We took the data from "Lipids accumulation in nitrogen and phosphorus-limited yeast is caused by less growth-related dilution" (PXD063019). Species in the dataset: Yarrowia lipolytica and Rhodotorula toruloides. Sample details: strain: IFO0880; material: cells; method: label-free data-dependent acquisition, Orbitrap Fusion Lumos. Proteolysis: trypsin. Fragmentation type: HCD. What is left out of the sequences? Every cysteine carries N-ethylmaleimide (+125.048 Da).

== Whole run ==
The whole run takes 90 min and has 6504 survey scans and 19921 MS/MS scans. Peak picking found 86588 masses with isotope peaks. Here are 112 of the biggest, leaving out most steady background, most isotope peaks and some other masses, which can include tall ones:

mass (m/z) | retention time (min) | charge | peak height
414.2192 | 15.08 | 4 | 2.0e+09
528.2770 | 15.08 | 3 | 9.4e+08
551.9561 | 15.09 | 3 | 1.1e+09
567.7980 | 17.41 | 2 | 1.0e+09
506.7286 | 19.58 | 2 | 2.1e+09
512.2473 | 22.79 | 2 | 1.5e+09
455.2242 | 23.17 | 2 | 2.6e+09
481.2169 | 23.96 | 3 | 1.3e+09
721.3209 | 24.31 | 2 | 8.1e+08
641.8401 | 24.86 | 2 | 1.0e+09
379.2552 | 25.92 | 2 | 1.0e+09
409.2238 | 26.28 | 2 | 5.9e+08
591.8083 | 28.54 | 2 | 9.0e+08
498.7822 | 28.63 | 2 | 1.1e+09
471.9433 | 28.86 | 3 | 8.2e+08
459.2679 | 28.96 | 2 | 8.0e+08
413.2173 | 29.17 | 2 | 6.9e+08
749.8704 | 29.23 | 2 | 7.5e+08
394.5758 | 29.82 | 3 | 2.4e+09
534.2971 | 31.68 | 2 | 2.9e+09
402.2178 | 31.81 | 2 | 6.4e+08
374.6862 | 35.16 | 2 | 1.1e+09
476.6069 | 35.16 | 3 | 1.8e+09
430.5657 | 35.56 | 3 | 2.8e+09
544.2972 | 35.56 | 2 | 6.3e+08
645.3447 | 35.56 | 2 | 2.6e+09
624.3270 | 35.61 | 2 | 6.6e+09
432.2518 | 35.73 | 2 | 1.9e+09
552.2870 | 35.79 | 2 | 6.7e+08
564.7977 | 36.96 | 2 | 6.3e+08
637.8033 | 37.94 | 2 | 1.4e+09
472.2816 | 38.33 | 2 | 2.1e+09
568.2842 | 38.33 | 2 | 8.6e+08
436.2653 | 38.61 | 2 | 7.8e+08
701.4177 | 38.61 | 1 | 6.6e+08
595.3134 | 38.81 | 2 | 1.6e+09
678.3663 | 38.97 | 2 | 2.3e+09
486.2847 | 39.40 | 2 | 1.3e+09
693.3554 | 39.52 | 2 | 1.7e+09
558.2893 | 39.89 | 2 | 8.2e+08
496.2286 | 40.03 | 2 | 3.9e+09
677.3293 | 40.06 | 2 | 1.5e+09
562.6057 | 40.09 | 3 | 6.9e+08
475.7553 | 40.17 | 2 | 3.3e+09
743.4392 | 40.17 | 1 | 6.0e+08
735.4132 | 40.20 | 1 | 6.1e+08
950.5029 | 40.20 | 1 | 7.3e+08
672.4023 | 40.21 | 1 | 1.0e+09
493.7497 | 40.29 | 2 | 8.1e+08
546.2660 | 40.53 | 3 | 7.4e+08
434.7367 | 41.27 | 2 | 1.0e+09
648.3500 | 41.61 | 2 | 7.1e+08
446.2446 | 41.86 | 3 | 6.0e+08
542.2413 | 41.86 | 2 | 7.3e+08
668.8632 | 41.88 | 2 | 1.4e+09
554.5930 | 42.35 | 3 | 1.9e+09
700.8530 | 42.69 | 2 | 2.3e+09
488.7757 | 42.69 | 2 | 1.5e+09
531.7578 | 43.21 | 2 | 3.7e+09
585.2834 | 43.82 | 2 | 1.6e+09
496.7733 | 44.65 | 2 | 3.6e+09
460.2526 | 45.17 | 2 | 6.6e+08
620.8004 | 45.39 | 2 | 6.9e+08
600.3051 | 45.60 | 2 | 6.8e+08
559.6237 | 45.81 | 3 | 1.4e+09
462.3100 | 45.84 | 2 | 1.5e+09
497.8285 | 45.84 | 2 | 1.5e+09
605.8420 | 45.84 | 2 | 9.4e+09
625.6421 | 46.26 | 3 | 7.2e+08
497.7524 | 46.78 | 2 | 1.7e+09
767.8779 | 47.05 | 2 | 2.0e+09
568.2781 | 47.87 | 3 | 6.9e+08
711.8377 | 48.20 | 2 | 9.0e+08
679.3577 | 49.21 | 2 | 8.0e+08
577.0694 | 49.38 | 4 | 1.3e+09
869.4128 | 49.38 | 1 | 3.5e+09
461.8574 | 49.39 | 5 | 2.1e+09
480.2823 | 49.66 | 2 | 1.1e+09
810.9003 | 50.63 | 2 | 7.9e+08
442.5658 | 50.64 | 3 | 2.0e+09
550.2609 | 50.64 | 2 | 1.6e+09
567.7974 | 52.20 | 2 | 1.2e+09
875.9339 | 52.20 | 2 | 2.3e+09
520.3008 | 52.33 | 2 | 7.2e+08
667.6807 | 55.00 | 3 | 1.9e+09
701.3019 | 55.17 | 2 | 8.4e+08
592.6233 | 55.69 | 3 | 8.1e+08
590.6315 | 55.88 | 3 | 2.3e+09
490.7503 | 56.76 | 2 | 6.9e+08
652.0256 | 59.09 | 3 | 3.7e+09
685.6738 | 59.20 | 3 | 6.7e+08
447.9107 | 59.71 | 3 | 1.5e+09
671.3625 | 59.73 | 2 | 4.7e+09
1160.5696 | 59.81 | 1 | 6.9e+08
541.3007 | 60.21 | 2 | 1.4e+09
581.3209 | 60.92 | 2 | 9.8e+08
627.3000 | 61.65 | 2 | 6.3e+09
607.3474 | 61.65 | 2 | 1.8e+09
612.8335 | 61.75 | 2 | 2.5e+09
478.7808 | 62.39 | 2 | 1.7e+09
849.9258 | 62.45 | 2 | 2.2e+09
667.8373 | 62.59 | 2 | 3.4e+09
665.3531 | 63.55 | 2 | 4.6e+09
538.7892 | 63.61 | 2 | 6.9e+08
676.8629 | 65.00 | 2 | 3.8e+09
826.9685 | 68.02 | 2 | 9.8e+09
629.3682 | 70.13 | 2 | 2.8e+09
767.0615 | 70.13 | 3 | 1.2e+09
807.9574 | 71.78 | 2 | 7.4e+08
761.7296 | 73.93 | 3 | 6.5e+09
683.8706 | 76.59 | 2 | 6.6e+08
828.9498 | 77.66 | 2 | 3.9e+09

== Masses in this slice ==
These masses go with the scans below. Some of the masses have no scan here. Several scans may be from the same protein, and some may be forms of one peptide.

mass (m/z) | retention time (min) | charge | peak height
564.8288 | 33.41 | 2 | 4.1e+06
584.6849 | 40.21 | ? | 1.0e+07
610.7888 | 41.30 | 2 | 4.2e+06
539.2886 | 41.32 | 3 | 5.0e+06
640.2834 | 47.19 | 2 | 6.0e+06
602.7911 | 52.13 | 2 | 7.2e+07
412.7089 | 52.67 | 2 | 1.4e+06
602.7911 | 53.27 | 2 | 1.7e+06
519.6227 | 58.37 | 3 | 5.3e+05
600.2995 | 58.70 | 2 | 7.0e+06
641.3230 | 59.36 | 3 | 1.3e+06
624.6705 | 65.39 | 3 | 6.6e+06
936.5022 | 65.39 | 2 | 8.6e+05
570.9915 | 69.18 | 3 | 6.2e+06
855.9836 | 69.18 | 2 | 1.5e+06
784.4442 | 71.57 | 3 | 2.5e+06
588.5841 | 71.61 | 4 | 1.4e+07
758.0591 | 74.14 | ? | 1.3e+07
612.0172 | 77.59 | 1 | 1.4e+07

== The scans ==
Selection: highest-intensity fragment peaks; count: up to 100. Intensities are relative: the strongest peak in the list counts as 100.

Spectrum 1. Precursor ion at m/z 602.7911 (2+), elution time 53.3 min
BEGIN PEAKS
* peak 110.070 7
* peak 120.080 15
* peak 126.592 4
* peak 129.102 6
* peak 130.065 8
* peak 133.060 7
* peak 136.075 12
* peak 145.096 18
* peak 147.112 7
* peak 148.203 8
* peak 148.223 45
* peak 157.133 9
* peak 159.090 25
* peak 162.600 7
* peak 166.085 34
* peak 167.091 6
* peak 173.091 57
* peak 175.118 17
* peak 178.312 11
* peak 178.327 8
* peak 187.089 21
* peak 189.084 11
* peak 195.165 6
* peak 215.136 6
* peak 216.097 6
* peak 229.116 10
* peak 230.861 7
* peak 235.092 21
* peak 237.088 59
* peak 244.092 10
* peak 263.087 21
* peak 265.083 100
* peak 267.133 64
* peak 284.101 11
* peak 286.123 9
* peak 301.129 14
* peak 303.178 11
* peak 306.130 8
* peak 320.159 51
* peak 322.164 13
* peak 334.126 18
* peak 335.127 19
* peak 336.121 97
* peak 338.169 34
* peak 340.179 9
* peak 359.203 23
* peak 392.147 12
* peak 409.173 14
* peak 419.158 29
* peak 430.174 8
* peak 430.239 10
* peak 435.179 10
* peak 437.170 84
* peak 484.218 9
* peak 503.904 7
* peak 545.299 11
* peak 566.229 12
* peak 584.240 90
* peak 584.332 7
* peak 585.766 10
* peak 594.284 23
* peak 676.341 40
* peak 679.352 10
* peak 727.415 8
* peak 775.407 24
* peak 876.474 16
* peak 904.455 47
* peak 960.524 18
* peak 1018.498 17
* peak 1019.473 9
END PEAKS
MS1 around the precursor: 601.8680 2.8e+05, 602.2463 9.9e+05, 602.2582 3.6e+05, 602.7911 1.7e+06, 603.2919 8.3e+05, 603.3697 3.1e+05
Proposed sequence: WNEVMELQR
How sure: high
From: BY PROTMAP: gi|472581227|gb|EMS18971.1| oxysterol binding protein [Rhodosporidium toruloides NP11] gi|647399977|emb|CDR45006.1| RHTO0S10e04104g1_1 [Rhodosporidium toruloides] (FGENESH: predicted gene_6.235, A0A0K3CFV4)
Identified fragments: y1 +R at 175.12, y2 +Q at 303.18, y4 +EL at 545.30, y5 +M at 676.34, y6 +V at 775.41, y7 +E at 904.46, y8 +N at 1018.50, b2 +WN at 301.13, b3 +E at 430.17, b2-NH3 at 284.10, precursor-NH3++ at 594.28, imm(W) at 159.09

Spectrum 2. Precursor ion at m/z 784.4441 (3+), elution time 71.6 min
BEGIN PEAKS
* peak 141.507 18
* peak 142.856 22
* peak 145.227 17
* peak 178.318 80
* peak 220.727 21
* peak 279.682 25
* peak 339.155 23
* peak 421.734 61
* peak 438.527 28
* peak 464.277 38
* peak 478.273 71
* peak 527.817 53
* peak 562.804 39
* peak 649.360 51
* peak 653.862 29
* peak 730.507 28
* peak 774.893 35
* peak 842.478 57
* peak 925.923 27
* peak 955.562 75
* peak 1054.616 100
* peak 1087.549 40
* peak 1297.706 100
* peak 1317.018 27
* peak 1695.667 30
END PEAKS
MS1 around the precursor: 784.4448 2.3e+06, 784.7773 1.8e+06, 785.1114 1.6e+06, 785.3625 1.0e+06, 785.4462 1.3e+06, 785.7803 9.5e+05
Proposed sequence: IGVIHGHQIVPLGDAEILAATAR
How sure: low
From: Vacuolar protein sorting-associated protein 29 (FGENESH: predicted gene_6.161, A0A0K3CEM8), if the peptide is right
Identified fragments: y13 at 1297.71, y13++ at 649.36, b8 at 842.48, b8++ at 421.73, b9 +I at 955.56, b9++ at 478.27, b10 +V at 1054.62, b10++ at 527.82

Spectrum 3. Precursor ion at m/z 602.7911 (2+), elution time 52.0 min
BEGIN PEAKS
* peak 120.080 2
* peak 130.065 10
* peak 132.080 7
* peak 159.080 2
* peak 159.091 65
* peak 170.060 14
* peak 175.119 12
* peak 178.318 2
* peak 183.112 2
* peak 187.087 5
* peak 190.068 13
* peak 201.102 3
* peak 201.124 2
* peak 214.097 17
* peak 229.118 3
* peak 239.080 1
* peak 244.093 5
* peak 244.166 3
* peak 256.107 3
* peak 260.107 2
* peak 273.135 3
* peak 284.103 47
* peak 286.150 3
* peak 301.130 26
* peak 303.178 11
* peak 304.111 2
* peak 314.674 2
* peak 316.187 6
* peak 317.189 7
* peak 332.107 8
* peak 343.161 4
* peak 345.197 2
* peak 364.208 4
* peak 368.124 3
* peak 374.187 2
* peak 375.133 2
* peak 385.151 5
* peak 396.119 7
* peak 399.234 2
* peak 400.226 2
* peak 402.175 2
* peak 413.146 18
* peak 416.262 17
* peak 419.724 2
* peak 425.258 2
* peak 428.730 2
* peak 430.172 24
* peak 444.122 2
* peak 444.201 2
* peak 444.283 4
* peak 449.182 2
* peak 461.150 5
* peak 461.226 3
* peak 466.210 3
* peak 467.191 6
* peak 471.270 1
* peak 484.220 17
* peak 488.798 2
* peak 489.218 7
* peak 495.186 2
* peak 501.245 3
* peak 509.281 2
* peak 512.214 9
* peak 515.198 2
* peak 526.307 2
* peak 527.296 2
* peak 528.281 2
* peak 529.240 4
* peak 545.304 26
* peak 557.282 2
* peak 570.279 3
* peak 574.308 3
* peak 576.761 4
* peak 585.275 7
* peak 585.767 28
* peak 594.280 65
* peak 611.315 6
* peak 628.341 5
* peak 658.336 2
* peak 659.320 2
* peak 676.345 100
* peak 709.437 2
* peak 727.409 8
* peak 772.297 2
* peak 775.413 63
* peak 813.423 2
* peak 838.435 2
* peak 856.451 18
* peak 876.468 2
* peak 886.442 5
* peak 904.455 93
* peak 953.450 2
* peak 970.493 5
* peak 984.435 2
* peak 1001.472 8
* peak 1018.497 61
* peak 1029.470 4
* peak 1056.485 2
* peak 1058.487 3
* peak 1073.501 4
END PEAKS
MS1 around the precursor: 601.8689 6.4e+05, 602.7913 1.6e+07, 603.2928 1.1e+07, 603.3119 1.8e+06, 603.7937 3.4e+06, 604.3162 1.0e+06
The same precursor as scan 1. The peaks in common include scan 1's b3, y1, y2, y4, y5, y6, y7 and y8.
Proposed sequence: WNEVMELQR
How sure: high
From: BY PROTMAP: gi|472581227|gb|EMS18971.1| oxysterol binding protein [Rhodosporidium toruloides NP11] gi|647399977|emb|CDR45006.1| RHTO0S10e04104g1_1 [Rhodosporidium toruloides] (FGENESH: predicted gene_6.235, A0A0K3CFV4)
Identified fragments: y1 +R at 175.12, y2 +Q at 303.18, y3 +L at 416.26, y4 +E at 545.30, y5 +M at 676.35, y6 +V at 775.41, y7 +E at 904.46, y8 +N at 1018.50, b2 +WN at 301.13, b3 +E at 430.17, b4 +V at 529.24, y2-NH3 at 286.15, y3-NH3 at 399.23, y4-H2O at 527.30, y4-NH3 at 528.28, y5-H2O at 658.34, y5-NH3 at 659.32, y7-H2O at 886.44, y8-NH3 at 1001.47, y8-NH3++ at 501.25, b2-NH3 at 284.10, b3-NH3 at 413.15, b4-NH3 at 512.21, b6-NH3 at 772.30, a2 at 273.14, a3 at 402.18, precursor-NH3++ at 594.28, internal EV-CO at 201.12, internal EV at 229.12, internal NE at 244.09, internal NEV at 343.16, imm(W) at 159.09

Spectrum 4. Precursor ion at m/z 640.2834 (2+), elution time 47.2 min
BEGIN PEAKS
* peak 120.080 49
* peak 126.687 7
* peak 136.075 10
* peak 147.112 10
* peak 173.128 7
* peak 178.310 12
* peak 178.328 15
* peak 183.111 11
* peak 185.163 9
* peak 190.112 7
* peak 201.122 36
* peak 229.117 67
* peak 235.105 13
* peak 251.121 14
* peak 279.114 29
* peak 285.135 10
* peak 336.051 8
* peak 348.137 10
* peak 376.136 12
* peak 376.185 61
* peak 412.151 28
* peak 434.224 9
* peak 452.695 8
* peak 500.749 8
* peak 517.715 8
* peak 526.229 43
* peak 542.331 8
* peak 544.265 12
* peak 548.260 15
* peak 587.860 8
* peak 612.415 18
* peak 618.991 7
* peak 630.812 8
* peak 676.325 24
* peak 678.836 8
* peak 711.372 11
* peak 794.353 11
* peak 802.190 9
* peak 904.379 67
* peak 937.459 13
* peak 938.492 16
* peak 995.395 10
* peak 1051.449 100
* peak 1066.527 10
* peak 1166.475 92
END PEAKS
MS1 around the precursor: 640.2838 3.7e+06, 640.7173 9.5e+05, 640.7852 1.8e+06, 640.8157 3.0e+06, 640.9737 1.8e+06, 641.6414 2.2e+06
Proposed sequence: IDFCQNGTEK
How sure: high
From: Microfibrillar-associated protein 1 (AAT19DRAFT_16389, A0A2T0A390)
Identified fragments: y1 +K at 147.11, y4 +GTE at 434.22, y5 +N at 548.26, y6 +Q at 676.33, y7 +C at 904.38, y7++ at 452.70, y8 +F at 1051.45, y8++ at 526.23, y9 +D at 1166.48, b2 +ID at 229.12, b3 +F at 376.19, y8-NH3++ at 517.72, a2 at 201.12, imm(F) at 120.08

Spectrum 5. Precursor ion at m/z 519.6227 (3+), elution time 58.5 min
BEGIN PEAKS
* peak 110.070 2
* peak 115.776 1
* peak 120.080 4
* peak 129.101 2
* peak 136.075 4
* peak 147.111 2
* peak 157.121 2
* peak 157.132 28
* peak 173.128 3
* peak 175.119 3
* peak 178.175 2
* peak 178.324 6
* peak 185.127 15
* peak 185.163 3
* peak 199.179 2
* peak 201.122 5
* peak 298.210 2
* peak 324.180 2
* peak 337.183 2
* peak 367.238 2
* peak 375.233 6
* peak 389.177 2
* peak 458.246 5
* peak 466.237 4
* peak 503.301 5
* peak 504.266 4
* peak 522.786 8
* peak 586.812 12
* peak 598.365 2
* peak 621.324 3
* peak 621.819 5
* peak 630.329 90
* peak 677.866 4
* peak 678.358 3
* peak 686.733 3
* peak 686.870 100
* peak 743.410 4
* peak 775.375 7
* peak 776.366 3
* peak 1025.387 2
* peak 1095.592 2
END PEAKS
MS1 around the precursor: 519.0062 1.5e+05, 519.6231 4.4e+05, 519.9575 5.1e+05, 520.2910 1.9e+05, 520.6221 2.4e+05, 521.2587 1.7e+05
Proposed sequence: ALISQLRPGMDLSR
How sure: high
From: BY PROTMAP: gi|472581227|gb|EMS18971.1| oxysterol binding protein [Rhodosporidium toruloides NP11] gi|647399977|emb|CDR45006.1| RHTO0S10e04104g1_1 [Rhodosporidium toruloides] (FGENESH: predicted gene_6.235, A0A0K3CFV4)
Identified fragments: y1 +R at 175.12, y3 +LS at 375.23, y7 at 775.38, y8++ +R at 466.24, y9++ +L at 522.79, y10++ +Q at 586.81, y11++ +S at 630.33, y12++ +I at 686.87, y12+++ at 458.25, y13++ +L at 743.41, b2 +AL at 185.13, b3 +I at 298.21, y11-H2O++ at 621.32, y11-NH3++ at 621.82, y12-H2O++ at 677.87, y12-NH3++ at 678.36, b4-H2O at 367.24, a2 at 157.13, internal IS-CO at 173.13, internal IS at 201.12

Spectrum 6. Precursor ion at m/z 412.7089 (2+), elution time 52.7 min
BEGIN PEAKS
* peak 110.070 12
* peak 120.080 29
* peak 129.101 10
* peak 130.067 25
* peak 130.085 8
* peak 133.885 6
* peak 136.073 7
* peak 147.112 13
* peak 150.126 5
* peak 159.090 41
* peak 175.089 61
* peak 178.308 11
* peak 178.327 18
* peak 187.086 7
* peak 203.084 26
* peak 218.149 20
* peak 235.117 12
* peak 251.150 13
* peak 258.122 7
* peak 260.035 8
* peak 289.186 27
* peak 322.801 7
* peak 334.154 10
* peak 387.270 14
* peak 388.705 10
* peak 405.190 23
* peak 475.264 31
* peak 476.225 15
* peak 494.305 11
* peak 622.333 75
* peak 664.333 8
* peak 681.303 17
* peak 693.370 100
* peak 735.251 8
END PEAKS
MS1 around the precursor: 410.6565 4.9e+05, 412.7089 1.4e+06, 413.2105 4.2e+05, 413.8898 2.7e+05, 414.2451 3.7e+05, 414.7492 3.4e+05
Proposed sequence: MAFWAAK
How sure: high
From: polynucleotide adenylyltransferase (AAT19DRAFT_14679, A0A2T0A8T4)
Identified fragments: y1 +K at 147.11, y2 +A at 218.15, y3 +A at 289.19, y4 +W at 475.26, y5 +F at 622.33, y6 +A at 693.37, b2 +MA at 203.08, y1-H2O at 129.10, y1-NH3 at 130.09, a2 at 175.09, internal WA at 258.12, internal FW at 334.15, internal AFW at 405.19, internal AFWA at 476.23, imm(F) at 120.08, imm(W) at 159.09

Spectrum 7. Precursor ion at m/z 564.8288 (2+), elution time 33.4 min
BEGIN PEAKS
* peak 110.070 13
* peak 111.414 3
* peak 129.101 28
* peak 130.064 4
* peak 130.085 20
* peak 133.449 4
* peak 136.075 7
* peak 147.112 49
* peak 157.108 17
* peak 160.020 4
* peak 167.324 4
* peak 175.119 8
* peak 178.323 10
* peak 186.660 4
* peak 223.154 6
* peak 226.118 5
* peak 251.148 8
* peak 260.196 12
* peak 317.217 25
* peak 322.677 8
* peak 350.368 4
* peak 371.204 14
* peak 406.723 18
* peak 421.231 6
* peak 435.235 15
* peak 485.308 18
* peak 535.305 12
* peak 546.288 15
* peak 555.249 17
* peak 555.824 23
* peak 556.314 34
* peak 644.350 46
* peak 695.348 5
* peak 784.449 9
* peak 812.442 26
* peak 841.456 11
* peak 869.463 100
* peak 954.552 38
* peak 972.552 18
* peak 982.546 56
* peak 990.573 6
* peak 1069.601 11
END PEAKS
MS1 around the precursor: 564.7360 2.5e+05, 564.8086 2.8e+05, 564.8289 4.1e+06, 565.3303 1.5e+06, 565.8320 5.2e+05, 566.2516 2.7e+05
Proposed sequence: RPLYNPAGIK
How sure: high
From: RHTO0S04e04346g1_1 (RHTO0S_04e04346g, A0A061AQD0)
Identified fragments: y1 +K at 147.11, y2 +I at 260.20, y3 +G at 317.22, y5 +PA at 485.31, y9 at 972.55, b5 at 644.35, b5++ at 322.68, b6++ +P at 371.20, b7 +A at 812.44, b7++ at 406.72, b8 +G at 869.46, b8++ at 435.24, b9 +I at 982.55, y1-H2O at 129.10, y1-NH3 at 130.09, a7 at 784.45, a9 at 954.55, precursor-H2O++ at 555.82, precursor-NH3++ at 556.31, internal PAG at 226.12, imm(Y) at 136.08

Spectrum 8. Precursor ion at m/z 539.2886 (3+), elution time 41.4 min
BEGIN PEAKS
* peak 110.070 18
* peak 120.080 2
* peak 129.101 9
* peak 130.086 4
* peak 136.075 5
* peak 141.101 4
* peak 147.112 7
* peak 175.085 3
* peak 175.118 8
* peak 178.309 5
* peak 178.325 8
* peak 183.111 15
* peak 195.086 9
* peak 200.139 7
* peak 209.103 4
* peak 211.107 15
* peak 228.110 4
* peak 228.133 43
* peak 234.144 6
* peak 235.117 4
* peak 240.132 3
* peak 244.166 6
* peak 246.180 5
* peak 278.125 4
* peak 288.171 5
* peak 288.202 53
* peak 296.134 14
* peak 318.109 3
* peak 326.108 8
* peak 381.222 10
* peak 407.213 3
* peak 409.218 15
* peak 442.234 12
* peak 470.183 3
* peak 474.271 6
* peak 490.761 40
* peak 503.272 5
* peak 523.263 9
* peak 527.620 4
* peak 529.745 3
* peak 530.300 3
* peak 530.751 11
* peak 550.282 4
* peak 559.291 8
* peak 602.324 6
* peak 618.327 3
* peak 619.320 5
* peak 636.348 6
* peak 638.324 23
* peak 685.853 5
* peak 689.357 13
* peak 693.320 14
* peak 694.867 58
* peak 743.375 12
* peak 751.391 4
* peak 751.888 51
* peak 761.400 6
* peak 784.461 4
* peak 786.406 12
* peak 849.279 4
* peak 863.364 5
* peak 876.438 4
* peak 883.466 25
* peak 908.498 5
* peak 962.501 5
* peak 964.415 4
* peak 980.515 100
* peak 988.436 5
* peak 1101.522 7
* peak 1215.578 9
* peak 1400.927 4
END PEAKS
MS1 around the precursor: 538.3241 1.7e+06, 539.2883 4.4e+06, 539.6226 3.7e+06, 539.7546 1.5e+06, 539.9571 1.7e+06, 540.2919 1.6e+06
Proposed sequence: LNLSAHPPPSQADIR
How sure: high
From: Diphthamide biosynthesis protein 4 (AAT19DRAFT_11948, A0A2T0AEV1)
Identified fragments: y1 +R at 175.12, y2 +I at 288.20, y4 +AD at 474.27, y5 +Q at 602.32, y6 +S at 689.36, y7 +P at 786.41, y8 +P at 883.47, y8++ at 442.23, y9 +P at 980.52, y9++ at 490.76, y10++ +H at 559.29, y12++ +SA at 638.32, y13++ +L at 694.87, y14++ +N at 751.89, b2 +LN at 228.13, b6 at 636.35, y9-H2O at 962.50, y10-H2O++ at 550.28, y14-NH3++ at 743.38, b2-NH3 at 211.11, b6-NH3 at 619.32, b8-NH3++ at 407.21, a2 at 200.14, internal AH at 209.10, internal HP at 235.12, internal SAH-H2O at 278.13, internal SAH at 296.13, internal LSAH at 409.22, imm(H) at 110.07

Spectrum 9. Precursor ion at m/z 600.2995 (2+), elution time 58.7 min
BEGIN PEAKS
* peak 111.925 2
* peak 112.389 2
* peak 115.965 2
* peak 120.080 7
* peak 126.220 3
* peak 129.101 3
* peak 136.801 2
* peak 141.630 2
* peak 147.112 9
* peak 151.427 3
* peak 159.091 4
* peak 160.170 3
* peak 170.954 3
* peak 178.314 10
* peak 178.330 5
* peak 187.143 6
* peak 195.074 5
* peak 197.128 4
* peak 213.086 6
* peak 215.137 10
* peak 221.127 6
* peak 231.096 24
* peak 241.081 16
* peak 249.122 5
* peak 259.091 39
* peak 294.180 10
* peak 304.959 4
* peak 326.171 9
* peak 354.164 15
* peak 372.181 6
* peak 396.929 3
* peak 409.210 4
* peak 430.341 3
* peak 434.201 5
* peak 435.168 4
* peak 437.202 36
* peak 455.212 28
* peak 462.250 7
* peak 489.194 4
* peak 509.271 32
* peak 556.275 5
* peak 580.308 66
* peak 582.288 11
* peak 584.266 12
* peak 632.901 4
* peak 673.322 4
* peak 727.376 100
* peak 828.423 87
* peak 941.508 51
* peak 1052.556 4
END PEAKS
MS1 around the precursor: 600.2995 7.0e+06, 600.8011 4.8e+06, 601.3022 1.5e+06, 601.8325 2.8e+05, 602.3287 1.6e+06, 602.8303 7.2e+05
Proposed sequence: EELTFASQFK
How sure: high
From: type I protein arginine methyltransferase (Rt10032_c03g1724, A0A511KBF0)
Identified fragments: y1 +K at 147.11, y2 +F at 294.18, y4 +SQ at 509.27, y5 +A at 580.31, y6 +F at 727.38, y7 +T at 828.42, y8 +L at 941.51, b2 +EE at 259.09, y1-H2O at 129.10, y8-H2O++ at 462.25, b2-H2O at 241.08, b3-H2O at 354.16, b4-H2O at 455.21, b6-H2O at 673.32, a2 at 231.10, internal LT-CO at 187.14, internal LT-H2O at 197.13, internal LT at 215.14, internal TF-CO at 221.13, internal TF at 249.12, internal FASQ at 434.20, imm(F) at 120.08

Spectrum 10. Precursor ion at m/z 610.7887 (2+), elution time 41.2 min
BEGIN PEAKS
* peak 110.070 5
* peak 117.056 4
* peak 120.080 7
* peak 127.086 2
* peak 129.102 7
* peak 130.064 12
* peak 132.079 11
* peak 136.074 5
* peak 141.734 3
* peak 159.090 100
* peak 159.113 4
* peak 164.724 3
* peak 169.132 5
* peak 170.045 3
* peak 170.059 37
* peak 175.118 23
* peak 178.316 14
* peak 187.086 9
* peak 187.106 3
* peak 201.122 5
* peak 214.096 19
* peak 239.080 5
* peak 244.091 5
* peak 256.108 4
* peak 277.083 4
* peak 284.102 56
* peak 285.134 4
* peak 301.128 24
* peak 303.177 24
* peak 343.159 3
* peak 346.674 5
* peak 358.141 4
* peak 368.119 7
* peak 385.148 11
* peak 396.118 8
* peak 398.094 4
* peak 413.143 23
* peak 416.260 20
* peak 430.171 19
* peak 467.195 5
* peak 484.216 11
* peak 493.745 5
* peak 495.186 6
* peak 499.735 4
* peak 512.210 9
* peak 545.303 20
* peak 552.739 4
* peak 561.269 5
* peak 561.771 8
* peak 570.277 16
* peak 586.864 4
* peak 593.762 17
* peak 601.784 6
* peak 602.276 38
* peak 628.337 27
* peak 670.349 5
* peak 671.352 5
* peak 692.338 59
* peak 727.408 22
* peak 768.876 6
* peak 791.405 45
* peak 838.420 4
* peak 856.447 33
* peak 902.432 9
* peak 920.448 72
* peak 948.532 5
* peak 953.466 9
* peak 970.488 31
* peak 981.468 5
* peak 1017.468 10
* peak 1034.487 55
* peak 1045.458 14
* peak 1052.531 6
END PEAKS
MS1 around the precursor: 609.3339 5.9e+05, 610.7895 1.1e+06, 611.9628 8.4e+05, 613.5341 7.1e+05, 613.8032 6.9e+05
Relative to scan 1, the neutral mass is about 16.00 Da heavier. The peaks in common include that scan's b2, b3, y1, y2 and y4. Moved by the same mass: that scan's y5 to 692.34, y6 to 791.41, y7 to 920.45, y8 to 1034.49.
Proposed sequence: WNEVM[+15.9949]ELQR
How sure: high
From: BY PROTMAP: gi|472581227|gb|EMS18971.1| oxysterol binding protein [Rhodosporidium toruloides NP11] gi|647399977|emb|CDR45006.1| RHTO0S10e04104g1_1 [Rhodosporidium toruloides] (FGENESH: predicted gene_6.235, A0A0K3CFV4)
Identified fragments: y1 +R at 175.12, y2 +Q at 303.18, y3 +L at 416.26, y4 +E at 545.30, y5 +M[+15.9949] at 692.34, y5++ at 346.67, y6 +V at 791.41, y7 +E at 920.45, y8 +N at 1034.49, b2 +WN at 301.13, b3 +E at 430.17, y5-CH4SO at 628.34, y6-CH4SO at 727.41, y7-CH4SO at 856.45, y7-H2O at 902.43, y8-CH4SO at 970.49, y8-NH3 at 1017.47, b2-NH3 at 284.10, b3-NH3 at 413.14, b4-NH3 at 512.21, precursor-H2O++ at 601.78, precursor-NH3++ at 602.28, internal NE at 244.09, internal M[+15.9949]E at 277.08, internal NEV at 343.16, imm(W) at 159.09

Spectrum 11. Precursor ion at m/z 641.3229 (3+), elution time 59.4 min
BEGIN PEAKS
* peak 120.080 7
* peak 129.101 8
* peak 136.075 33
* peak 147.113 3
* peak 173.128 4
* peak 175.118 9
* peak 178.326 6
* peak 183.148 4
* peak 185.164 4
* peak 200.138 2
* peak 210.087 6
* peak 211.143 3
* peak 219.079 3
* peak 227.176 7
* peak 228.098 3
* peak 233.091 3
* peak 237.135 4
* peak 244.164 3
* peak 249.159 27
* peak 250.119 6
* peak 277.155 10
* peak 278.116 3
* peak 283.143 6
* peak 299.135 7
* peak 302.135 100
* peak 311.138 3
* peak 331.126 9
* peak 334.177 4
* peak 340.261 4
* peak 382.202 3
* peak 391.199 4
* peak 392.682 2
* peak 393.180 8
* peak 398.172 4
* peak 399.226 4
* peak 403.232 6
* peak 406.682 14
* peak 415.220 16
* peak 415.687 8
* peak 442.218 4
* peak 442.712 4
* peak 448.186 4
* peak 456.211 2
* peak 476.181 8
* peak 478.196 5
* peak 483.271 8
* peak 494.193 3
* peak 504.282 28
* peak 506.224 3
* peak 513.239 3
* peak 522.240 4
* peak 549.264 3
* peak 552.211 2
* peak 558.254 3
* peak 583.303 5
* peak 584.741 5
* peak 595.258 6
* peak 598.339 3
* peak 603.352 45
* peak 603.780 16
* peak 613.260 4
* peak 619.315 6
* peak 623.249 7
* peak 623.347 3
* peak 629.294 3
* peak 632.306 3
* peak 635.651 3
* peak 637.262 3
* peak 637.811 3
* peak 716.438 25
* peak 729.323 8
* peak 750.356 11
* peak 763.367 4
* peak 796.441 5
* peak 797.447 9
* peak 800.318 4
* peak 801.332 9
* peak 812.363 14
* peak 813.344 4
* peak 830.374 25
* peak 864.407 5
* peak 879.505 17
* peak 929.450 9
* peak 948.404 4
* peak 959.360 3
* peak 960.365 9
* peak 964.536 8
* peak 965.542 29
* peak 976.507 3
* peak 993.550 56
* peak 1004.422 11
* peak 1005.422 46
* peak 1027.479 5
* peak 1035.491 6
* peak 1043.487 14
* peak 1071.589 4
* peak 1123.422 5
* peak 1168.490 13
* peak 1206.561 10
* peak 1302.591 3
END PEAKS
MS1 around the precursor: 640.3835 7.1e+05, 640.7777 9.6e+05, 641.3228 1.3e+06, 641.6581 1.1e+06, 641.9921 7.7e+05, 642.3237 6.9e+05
Proposed sequence: KADGADGNTVNYLVTLDR
How sure: high
From: RHTO0S02e16028g1_1 (RHTO0S_02e16028g, A0A061AK75)
Identified fragments: y1 +R at 175.12, y3 +LD at 403.23, y4 +T at 504.28, y5 +V at 603.35, y6 +L at 716.44, y7 +Y at 879.51, y8 +N at 993.55, b2 +KA at 200.14, b6 at 558.25, b8 +GN at 729.32, b9 +T at 830.37, b9++ at 415.69, b10 +V at 929.45, b11 +N at 1043.49, b11++ at 522.24, b12 +Y at 1206.56, b12++ at 603.78, y8-NH3 at 976.51, b7-H2O++ at 299.14, b9-H2O at 812.36, b9-NH3 at 813.34, b9-H2O++ at 406.68, b10-H2O++ at 456.21, b11-H2O++ at 513.24, b12-NH3++ at 595.26, b13-NH3 at 1302.59, precursor-NH3+++ at 635.65, internal NY-CO at 250.12, internal YL at 277.16, internal NY at 278.12, internal NYL at 391.20, imm(Y) at 136.08

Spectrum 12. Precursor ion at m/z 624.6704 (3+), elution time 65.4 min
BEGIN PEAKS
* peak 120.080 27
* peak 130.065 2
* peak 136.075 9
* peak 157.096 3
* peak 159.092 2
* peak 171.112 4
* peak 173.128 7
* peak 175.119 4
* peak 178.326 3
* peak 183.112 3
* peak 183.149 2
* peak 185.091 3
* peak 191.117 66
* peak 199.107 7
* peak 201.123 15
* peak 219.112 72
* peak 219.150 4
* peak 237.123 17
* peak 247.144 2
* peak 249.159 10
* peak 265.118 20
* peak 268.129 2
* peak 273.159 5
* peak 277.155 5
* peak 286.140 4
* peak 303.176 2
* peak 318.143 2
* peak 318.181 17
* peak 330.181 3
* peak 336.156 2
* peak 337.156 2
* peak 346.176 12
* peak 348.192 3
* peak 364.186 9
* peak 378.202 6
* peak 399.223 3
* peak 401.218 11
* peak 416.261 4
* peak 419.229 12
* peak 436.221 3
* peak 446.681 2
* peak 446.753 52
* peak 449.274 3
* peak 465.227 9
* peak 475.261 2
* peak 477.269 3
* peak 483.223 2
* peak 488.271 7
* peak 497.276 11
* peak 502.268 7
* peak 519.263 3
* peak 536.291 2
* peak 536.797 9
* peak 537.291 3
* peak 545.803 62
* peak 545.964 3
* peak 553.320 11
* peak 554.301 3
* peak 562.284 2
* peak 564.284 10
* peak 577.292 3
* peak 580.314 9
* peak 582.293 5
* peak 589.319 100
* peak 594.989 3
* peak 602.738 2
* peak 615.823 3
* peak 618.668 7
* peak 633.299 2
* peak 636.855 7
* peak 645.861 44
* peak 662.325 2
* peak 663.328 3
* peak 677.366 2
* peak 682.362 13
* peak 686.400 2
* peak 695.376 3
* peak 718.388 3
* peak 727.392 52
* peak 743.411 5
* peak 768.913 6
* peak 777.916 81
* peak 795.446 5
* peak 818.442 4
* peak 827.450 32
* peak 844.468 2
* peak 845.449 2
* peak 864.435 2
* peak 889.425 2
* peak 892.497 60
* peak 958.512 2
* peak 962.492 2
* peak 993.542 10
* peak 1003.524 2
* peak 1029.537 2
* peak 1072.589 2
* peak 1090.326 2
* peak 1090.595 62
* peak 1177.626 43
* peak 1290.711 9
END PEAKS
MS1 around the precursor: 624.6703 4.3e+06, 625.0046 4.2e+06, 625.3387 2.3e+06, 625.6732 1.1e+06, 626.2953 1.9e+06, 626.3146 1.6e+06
Proposed sequence: AFVTYISPTPIEHQLR
How sure: high
From: polynucleotide adenylyltransferase (AAT19DRAFT_14679, A0A2T0A8T4)
Identified fragments: y1 +R at 175.12, y3 +QL at 416.26, y4 +H at 553.32, y5 +E at 682.36, y6 +I at 795.45, y7 +P at 892.50, y7++ at 446.75, y8 +T at 993.54, y8++ at 497.28, y9 +P at 1090.60, y9++ at 545.80, y10 +S at 1177.63, y10++ at 589.32, y11 +I at 1290.71, y11++ at 645.86, y12++ +Y at 727.39, y13++ +T at 777.92, y14++ +V at 827.45, b2 +AF at 219.11, b3 +V at 318.18, b4 +T at 419.23, b5 +Y at 582.29, b6 +I at 695.38, y4-NH3 at 536.29, y8-H2O++ at 488.27, y9-H2O at 1072.59, y9-H2O++ at 536.80, y9-NH3++ at 537.29, y10-H2O++ at 580.31, y11-H2O++ at 636.86, y12-H2O++ at 718.39, y13-H2O++ at 768.91, y14-H2O++ at 818.44, b4-H2O at 401.22, b5-H2O at 564.28, b6-H2O at 677.37, b9-H2O at 962.49, a2 at 191.12, precursor-H2O+++ at 618.67, internal SP-CO at 157.10, internal PT-CO at 171.11, internal VT-CO at 173.13, internal VT-H2O at 183.11, internal SP at 185.09, internal PT at 199.11, internal VT at 201.12, internal FV-CO at 219.15, internal TY-CO at 237.12, internal FV at 247.14, internal YI-CO at 249.16, internal TY at 265.12, internal SPT-H2O at 268.13, internal YI at 277.16, internal SPT at 286.14, internal FVT-H2O at 330.18, internal VTY-H2O at 346.18, internal FVT at 348.19, internal VTY at 364.19, internal TYI at 378.20, internal ISPT at 399.22, internal VTYI at 477.27, imm(F) at 120.08, imm(Y) at 136.08

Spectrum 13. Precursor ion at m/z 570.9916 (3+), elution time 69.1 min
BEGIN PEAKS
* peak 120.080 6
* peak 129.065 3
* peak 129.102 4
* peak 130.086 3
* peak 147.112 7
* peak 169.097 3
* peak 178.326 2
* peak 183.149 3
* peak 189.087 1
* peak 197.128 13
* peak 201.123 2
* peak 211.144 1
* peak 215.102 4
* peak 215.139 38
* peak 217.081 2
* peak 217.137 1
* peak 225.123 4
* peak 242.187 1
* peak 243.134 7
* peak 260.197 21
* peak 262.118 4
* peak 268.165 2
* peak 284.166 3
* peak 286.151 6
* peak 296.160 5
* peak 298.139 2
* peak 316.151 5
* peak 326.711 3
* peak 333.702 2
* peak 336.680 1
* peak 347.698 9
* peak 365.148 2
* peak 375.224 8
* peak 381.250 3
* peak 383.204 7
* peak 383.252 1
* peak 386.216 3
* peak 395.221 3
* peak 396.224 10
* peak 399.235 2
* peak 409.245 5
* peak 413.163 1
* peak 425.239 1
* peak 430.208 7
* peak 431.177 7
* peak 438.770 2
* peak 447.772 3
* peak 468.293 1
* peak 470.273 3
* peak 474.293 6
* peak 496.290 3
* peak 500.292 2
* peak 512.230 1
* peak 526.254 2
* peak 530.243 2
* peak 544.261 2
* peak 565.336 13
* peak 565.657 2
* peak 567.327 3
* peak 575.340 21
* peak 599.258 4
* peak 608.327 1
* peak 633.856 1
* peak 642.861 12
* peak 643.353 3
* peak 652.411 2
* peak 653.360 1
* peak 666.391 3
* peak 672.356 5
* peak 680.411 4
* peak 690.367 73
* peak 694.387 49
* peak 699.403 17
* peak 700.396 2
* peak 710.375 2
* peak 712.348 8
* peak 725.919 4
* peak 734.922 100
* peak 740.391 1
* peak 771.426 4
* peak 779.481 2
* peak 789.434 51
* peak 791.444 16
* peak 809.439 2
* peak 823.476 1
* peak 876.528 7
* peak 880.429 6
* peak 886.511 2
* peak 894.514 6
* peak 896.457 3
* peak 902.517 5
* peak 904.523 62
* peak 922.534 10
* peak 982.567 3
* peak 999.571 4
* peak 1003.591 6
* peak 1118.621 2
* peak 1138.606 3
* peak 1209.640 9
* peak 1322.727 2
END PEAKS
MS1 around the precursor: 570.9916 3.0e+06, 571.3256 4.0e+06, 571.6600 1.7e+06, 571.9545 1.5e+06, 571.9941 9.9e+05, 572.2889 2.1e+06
Proposed sequence: EIALREPLVDTVDLK
How sure: high
From: type I protein arginine methyltransferase (Rt10032_c03g1724, A0A511KBF0)
Identified fragments: y1 +K at 147.11, y2 +L at 260.20, y3 +D at 375.22, y4 +V at 474.29, y5 +T at 575.34, y6 +D at 690.37, y7 +V at 789.43, y7++ at 395.22, y8 +L at 902.52, y9 +P at 999.57, y9++ at 500.29, y11++ +RE at 642.86, y12++ +L at 699.40, y13++ +A at 734.92, b2 +EI at 243.13, b8 at 922.53, y1-H2O at 129.10, y1-NH3 at 130.09, y2-H2O at 242.19, y6-H2O at 672.36, y6-H2O++ at 336.68, y7-H2O at 771.43, y7-H2O++ at 386.22, y11-H2O++ at 633.86, y13-H2O++ at 725.92, b2-H2O at 225.12, b3-H2O at 296.16, b4-H2O at 409.25, b6-H2O at 694.39, b6-H2O++ at 347.70, b7-H2O at 791.44, b7-H2O++ at 396.22, b8-H2O at 904.52, b9-H2O at 1003.59, b10-H2O at 1118.62, a2 at 215.14, internal PL-CO at 183.15, internal DT-CO at 189.09, internal TV at 201.12, internal PL at 211.14, internal VD at 215.10, internal DT at 217.08, internal RE at 286.15, internal VDT-H2O at 298.14, internal VDT at 316.15, internal REP at 383.20, internal LRE at 399.24, internal PLVD at 425.24, internal DTVD at 431.18, internal ALRE at 470.27, internal LREP at 496.29

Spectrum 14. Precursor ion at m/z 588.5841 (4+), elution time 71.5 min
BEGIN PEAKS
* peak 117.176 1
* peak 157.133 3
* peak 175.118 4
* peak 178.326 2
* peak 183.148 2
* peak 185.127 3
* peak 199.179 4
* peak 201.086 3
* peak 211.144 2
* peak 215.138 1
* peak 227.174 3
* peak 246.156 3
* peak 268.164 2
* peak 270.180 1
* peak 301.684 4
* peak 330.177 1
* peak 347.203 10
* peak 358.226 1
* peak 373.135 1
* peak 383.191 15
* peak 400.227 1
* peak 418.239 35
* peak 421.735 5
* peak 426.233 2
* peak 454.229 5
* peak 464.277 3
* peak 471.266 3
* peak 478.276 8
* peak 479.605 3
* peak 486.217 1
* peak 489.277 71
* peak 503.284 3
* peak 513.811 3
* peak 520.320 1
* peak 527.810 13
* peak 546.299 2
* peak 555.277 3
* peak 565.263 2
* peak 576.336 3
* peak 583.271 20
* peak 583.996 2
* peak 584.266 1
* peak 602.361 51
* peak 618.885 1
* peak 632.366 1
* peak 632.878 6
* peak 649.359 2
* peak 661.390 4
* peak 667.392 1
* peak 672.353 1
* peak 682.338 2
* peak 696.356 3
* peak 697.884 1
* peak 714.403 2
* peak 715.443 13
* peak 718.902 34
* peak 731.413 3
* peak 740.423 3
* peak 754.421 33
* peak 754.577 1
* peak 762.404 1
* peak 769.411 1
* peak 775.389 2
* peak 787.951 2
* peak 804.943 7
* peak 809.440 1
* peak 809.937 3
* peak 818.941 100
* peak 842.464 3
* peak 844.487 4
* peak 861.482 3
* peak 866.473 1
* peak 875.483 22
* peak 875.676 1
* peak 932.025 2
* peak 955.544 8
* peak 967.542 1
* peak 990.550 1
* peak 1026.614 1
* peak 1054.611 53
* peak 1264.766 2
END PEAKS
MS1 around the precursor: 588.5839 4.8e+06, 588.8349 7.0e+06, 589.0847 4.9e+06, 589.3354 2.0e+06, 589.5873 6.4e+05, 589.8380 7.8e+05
Proposed sequence: IGVIHGHQIVPLGDAEILAATAR
How sure: high
From: Vacuolar protein sorting-associated protein 29 (FGENESH: predicted gene_6.161, A0A0K3CEM8)
Identified fragments: y1 +R at 175.12, y2 +A at 246.16, y3 +T at 347.20, y4 +A at 418.24, y5 +A at 489.28, y6 +L at 602.36, y6++ at 301.68, y7 +I at 715.44, y7++ at 358.23, y8 +E at 844.49, y13++ at 649.36, b3 +IGV at 270.18, b5 +IH at 520.32, b7 +GH at 714.40, b8 +Q at 842.46, b8++ at 421.74, b9 +I at 955.54, b9++ at 478.28, b10 +V at 1054.61, b10++ at 527.81, b11++ +P at 576.34, b12++ +L at 632.88, b13++ +G at 661.39, b14++ +D at 718.90, b14+++ at 479.61, b15++ +A at 754.42, b15+++ at 503.28, b16++ +E at 818.94, b16+++ at 546.30, b17++ +I at 875.48, b17+++ at 584.00, b18++ +L at 932.03, b19++ +A at 967.54, y3-NH3 at 330.18, y4-H2O at 400.23, y5-H2O at 471.27, b16-H2O++ at 809.94, b17-H2O++ at 866.47, a10 at 1026.61, internal LA-CO at 157.13, internal PL-CO at 183.15, internal LA at 185.13, internal IL-CO at 199.18, internal AE at 201.09, internal PL at 211.14, internal IL at 227.17, internal PLG at 268.16, internal GDAE at 373.14, internal PLGD at 383.19, internal PLGDA at 454.23, internal PLGDAE at 583.27

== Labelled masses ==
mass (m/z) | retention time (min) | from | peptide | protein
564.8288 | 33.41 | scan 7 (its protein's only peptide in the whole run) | RPLYNPAGIK | RHTO0S04e04346g1_1 (A0A061AQD0) (rests on one peptide)
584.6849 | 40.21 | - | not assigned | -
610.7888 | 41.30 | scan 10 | WNEVM[+15.9949]ELQR | BY PROTMAP: gi|472581227|gb|EMS18971.1| oxysterol binding protein [Rhodosporidium toruloides NP11] gi|647399977|emb|CDR45006.1| RHTO0S10e04104g1_1 [Rhodosporidium toruloides] (A0A0K3CFV4)
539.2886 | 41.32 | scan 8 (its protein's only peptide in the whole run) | LNLSAHPPPSQADIR | Diphthamide biosynthesis protein 4 (A0A2T0AEV1) (rests on one peptide)
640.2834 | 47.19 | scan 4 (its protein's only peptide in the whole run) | IDFCQNGTEK | Microfibrillar-associated protein 1 (A0A2T0A390) (rests on one peptide)
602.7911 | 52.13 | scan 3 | WNEVMELQR | BY PROTMAP: gi|472581227|gb|EMS18971.1| oxysterol binding protein [Rhodosporidium toruloides NP11] gi|647399977|emb|CDR45006.1| RHTO0S10e04104g1_1 [Rhodosporidium toruloides] (A0A0K3CFV4)
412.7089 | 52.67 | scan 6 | MAFWAAK | polynucleotide adenylyltransferase (A0A2T0A8T4)
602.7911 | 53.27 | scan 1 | WNEVMELQR | BY PROTMAP: gi|472581227|gb|EMS18971.1| oxysterol binding protein [Rhodosporidium toruloides NP11] gi|647399977|emb|CDR45006.1| RHTO0S10e04104g1_1 [Rhodosporidium toruloides] (A0A0K3CFV4)
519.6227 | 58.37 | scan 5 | ALISQLRPGMDLSR | BY PROTMAP: gi|472581227|gb|EMS18971.1| oxysterol binding protein [Rhodosporidium toruloides NP11] gi|647399977|emb|CDR45006.1| RHTO0S10e04104g1_1 [Rhodosporidium toruloides] (A0A0K3CFV4)
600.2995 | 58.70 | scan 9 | EELTFASQFK | type I protein arginine methyltransferase (A0A511KBF0)
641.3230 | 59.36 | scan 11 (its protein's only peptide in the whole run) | KADGADGNTVNYLVTLDR | RHTO0S02e16028g1_1 (A0A061AK75) (rests on one peptide)
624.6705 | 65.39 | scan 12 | AFVTYISPTPIEHQLR | polynucleotide adenylyltransferase (A0A2T0A8T4)
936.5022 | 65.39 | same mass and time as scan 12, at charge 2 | AFVTYISPTPIEHQLR | polynucleotide adenylyltransferase (A0A2T0A8T4)
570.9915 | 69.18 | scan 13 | EIALREPLVDTVDLK | type I protein arginine methyltransferase (A0A511KBF0)
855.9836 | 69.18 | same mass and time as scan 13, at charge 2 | EIALREPLVDTVDLK | type I protein arginine methyltransferase (A0A511KBF0)
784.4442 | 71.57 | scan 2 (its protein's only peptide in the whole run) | IGVIHGHQIVPLGDAEILAATAR (uncertain) | Vacuolar protein sorting-associated protein 29 (A0A0K3CEM8), if the peptide is right (rests on one peptide)
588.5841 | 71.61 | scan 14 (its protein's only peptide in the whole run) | IGVIHGHQIVPLGDAEILAATAR | Vacuolar protein sorting-associated protein 29 (A0A0K3CEM8) (rests on one peptide)
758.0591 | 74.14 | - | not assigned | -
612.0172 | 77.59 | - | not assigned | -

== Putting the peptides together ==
- Scans 1, 3, 5 and 10: 2 peptides of BY PROTMAP: gi|472581227|gb|EMS18971.1| oxysterol binding protein [Rhodosporidium toruloides NP11] gi|647399977|emb|CDR45006.1| RHTO0S10e04104g1_1 [Rhodosporidium toruloides] (FGENESH: predicted gene_6.235, A0A0K3CFV4). These scans cover residues 70-83 and 301-309 of its 458 residues.
- Scans 6 and 12: 2 peptides of polynucleotide adenylyltransferase (AAT19DRAFT_14679, A0A2T0A8T4). These scans cover residues 175-190 and 830-836 of its 846 residues.
- Scans 9 and 13: 2 peptides of type I protein arginine methyltransferase (Rt10032_c03g1724, A0A511KBF0). These scans cover residues 203-217 and 237-246 of its 344 residues.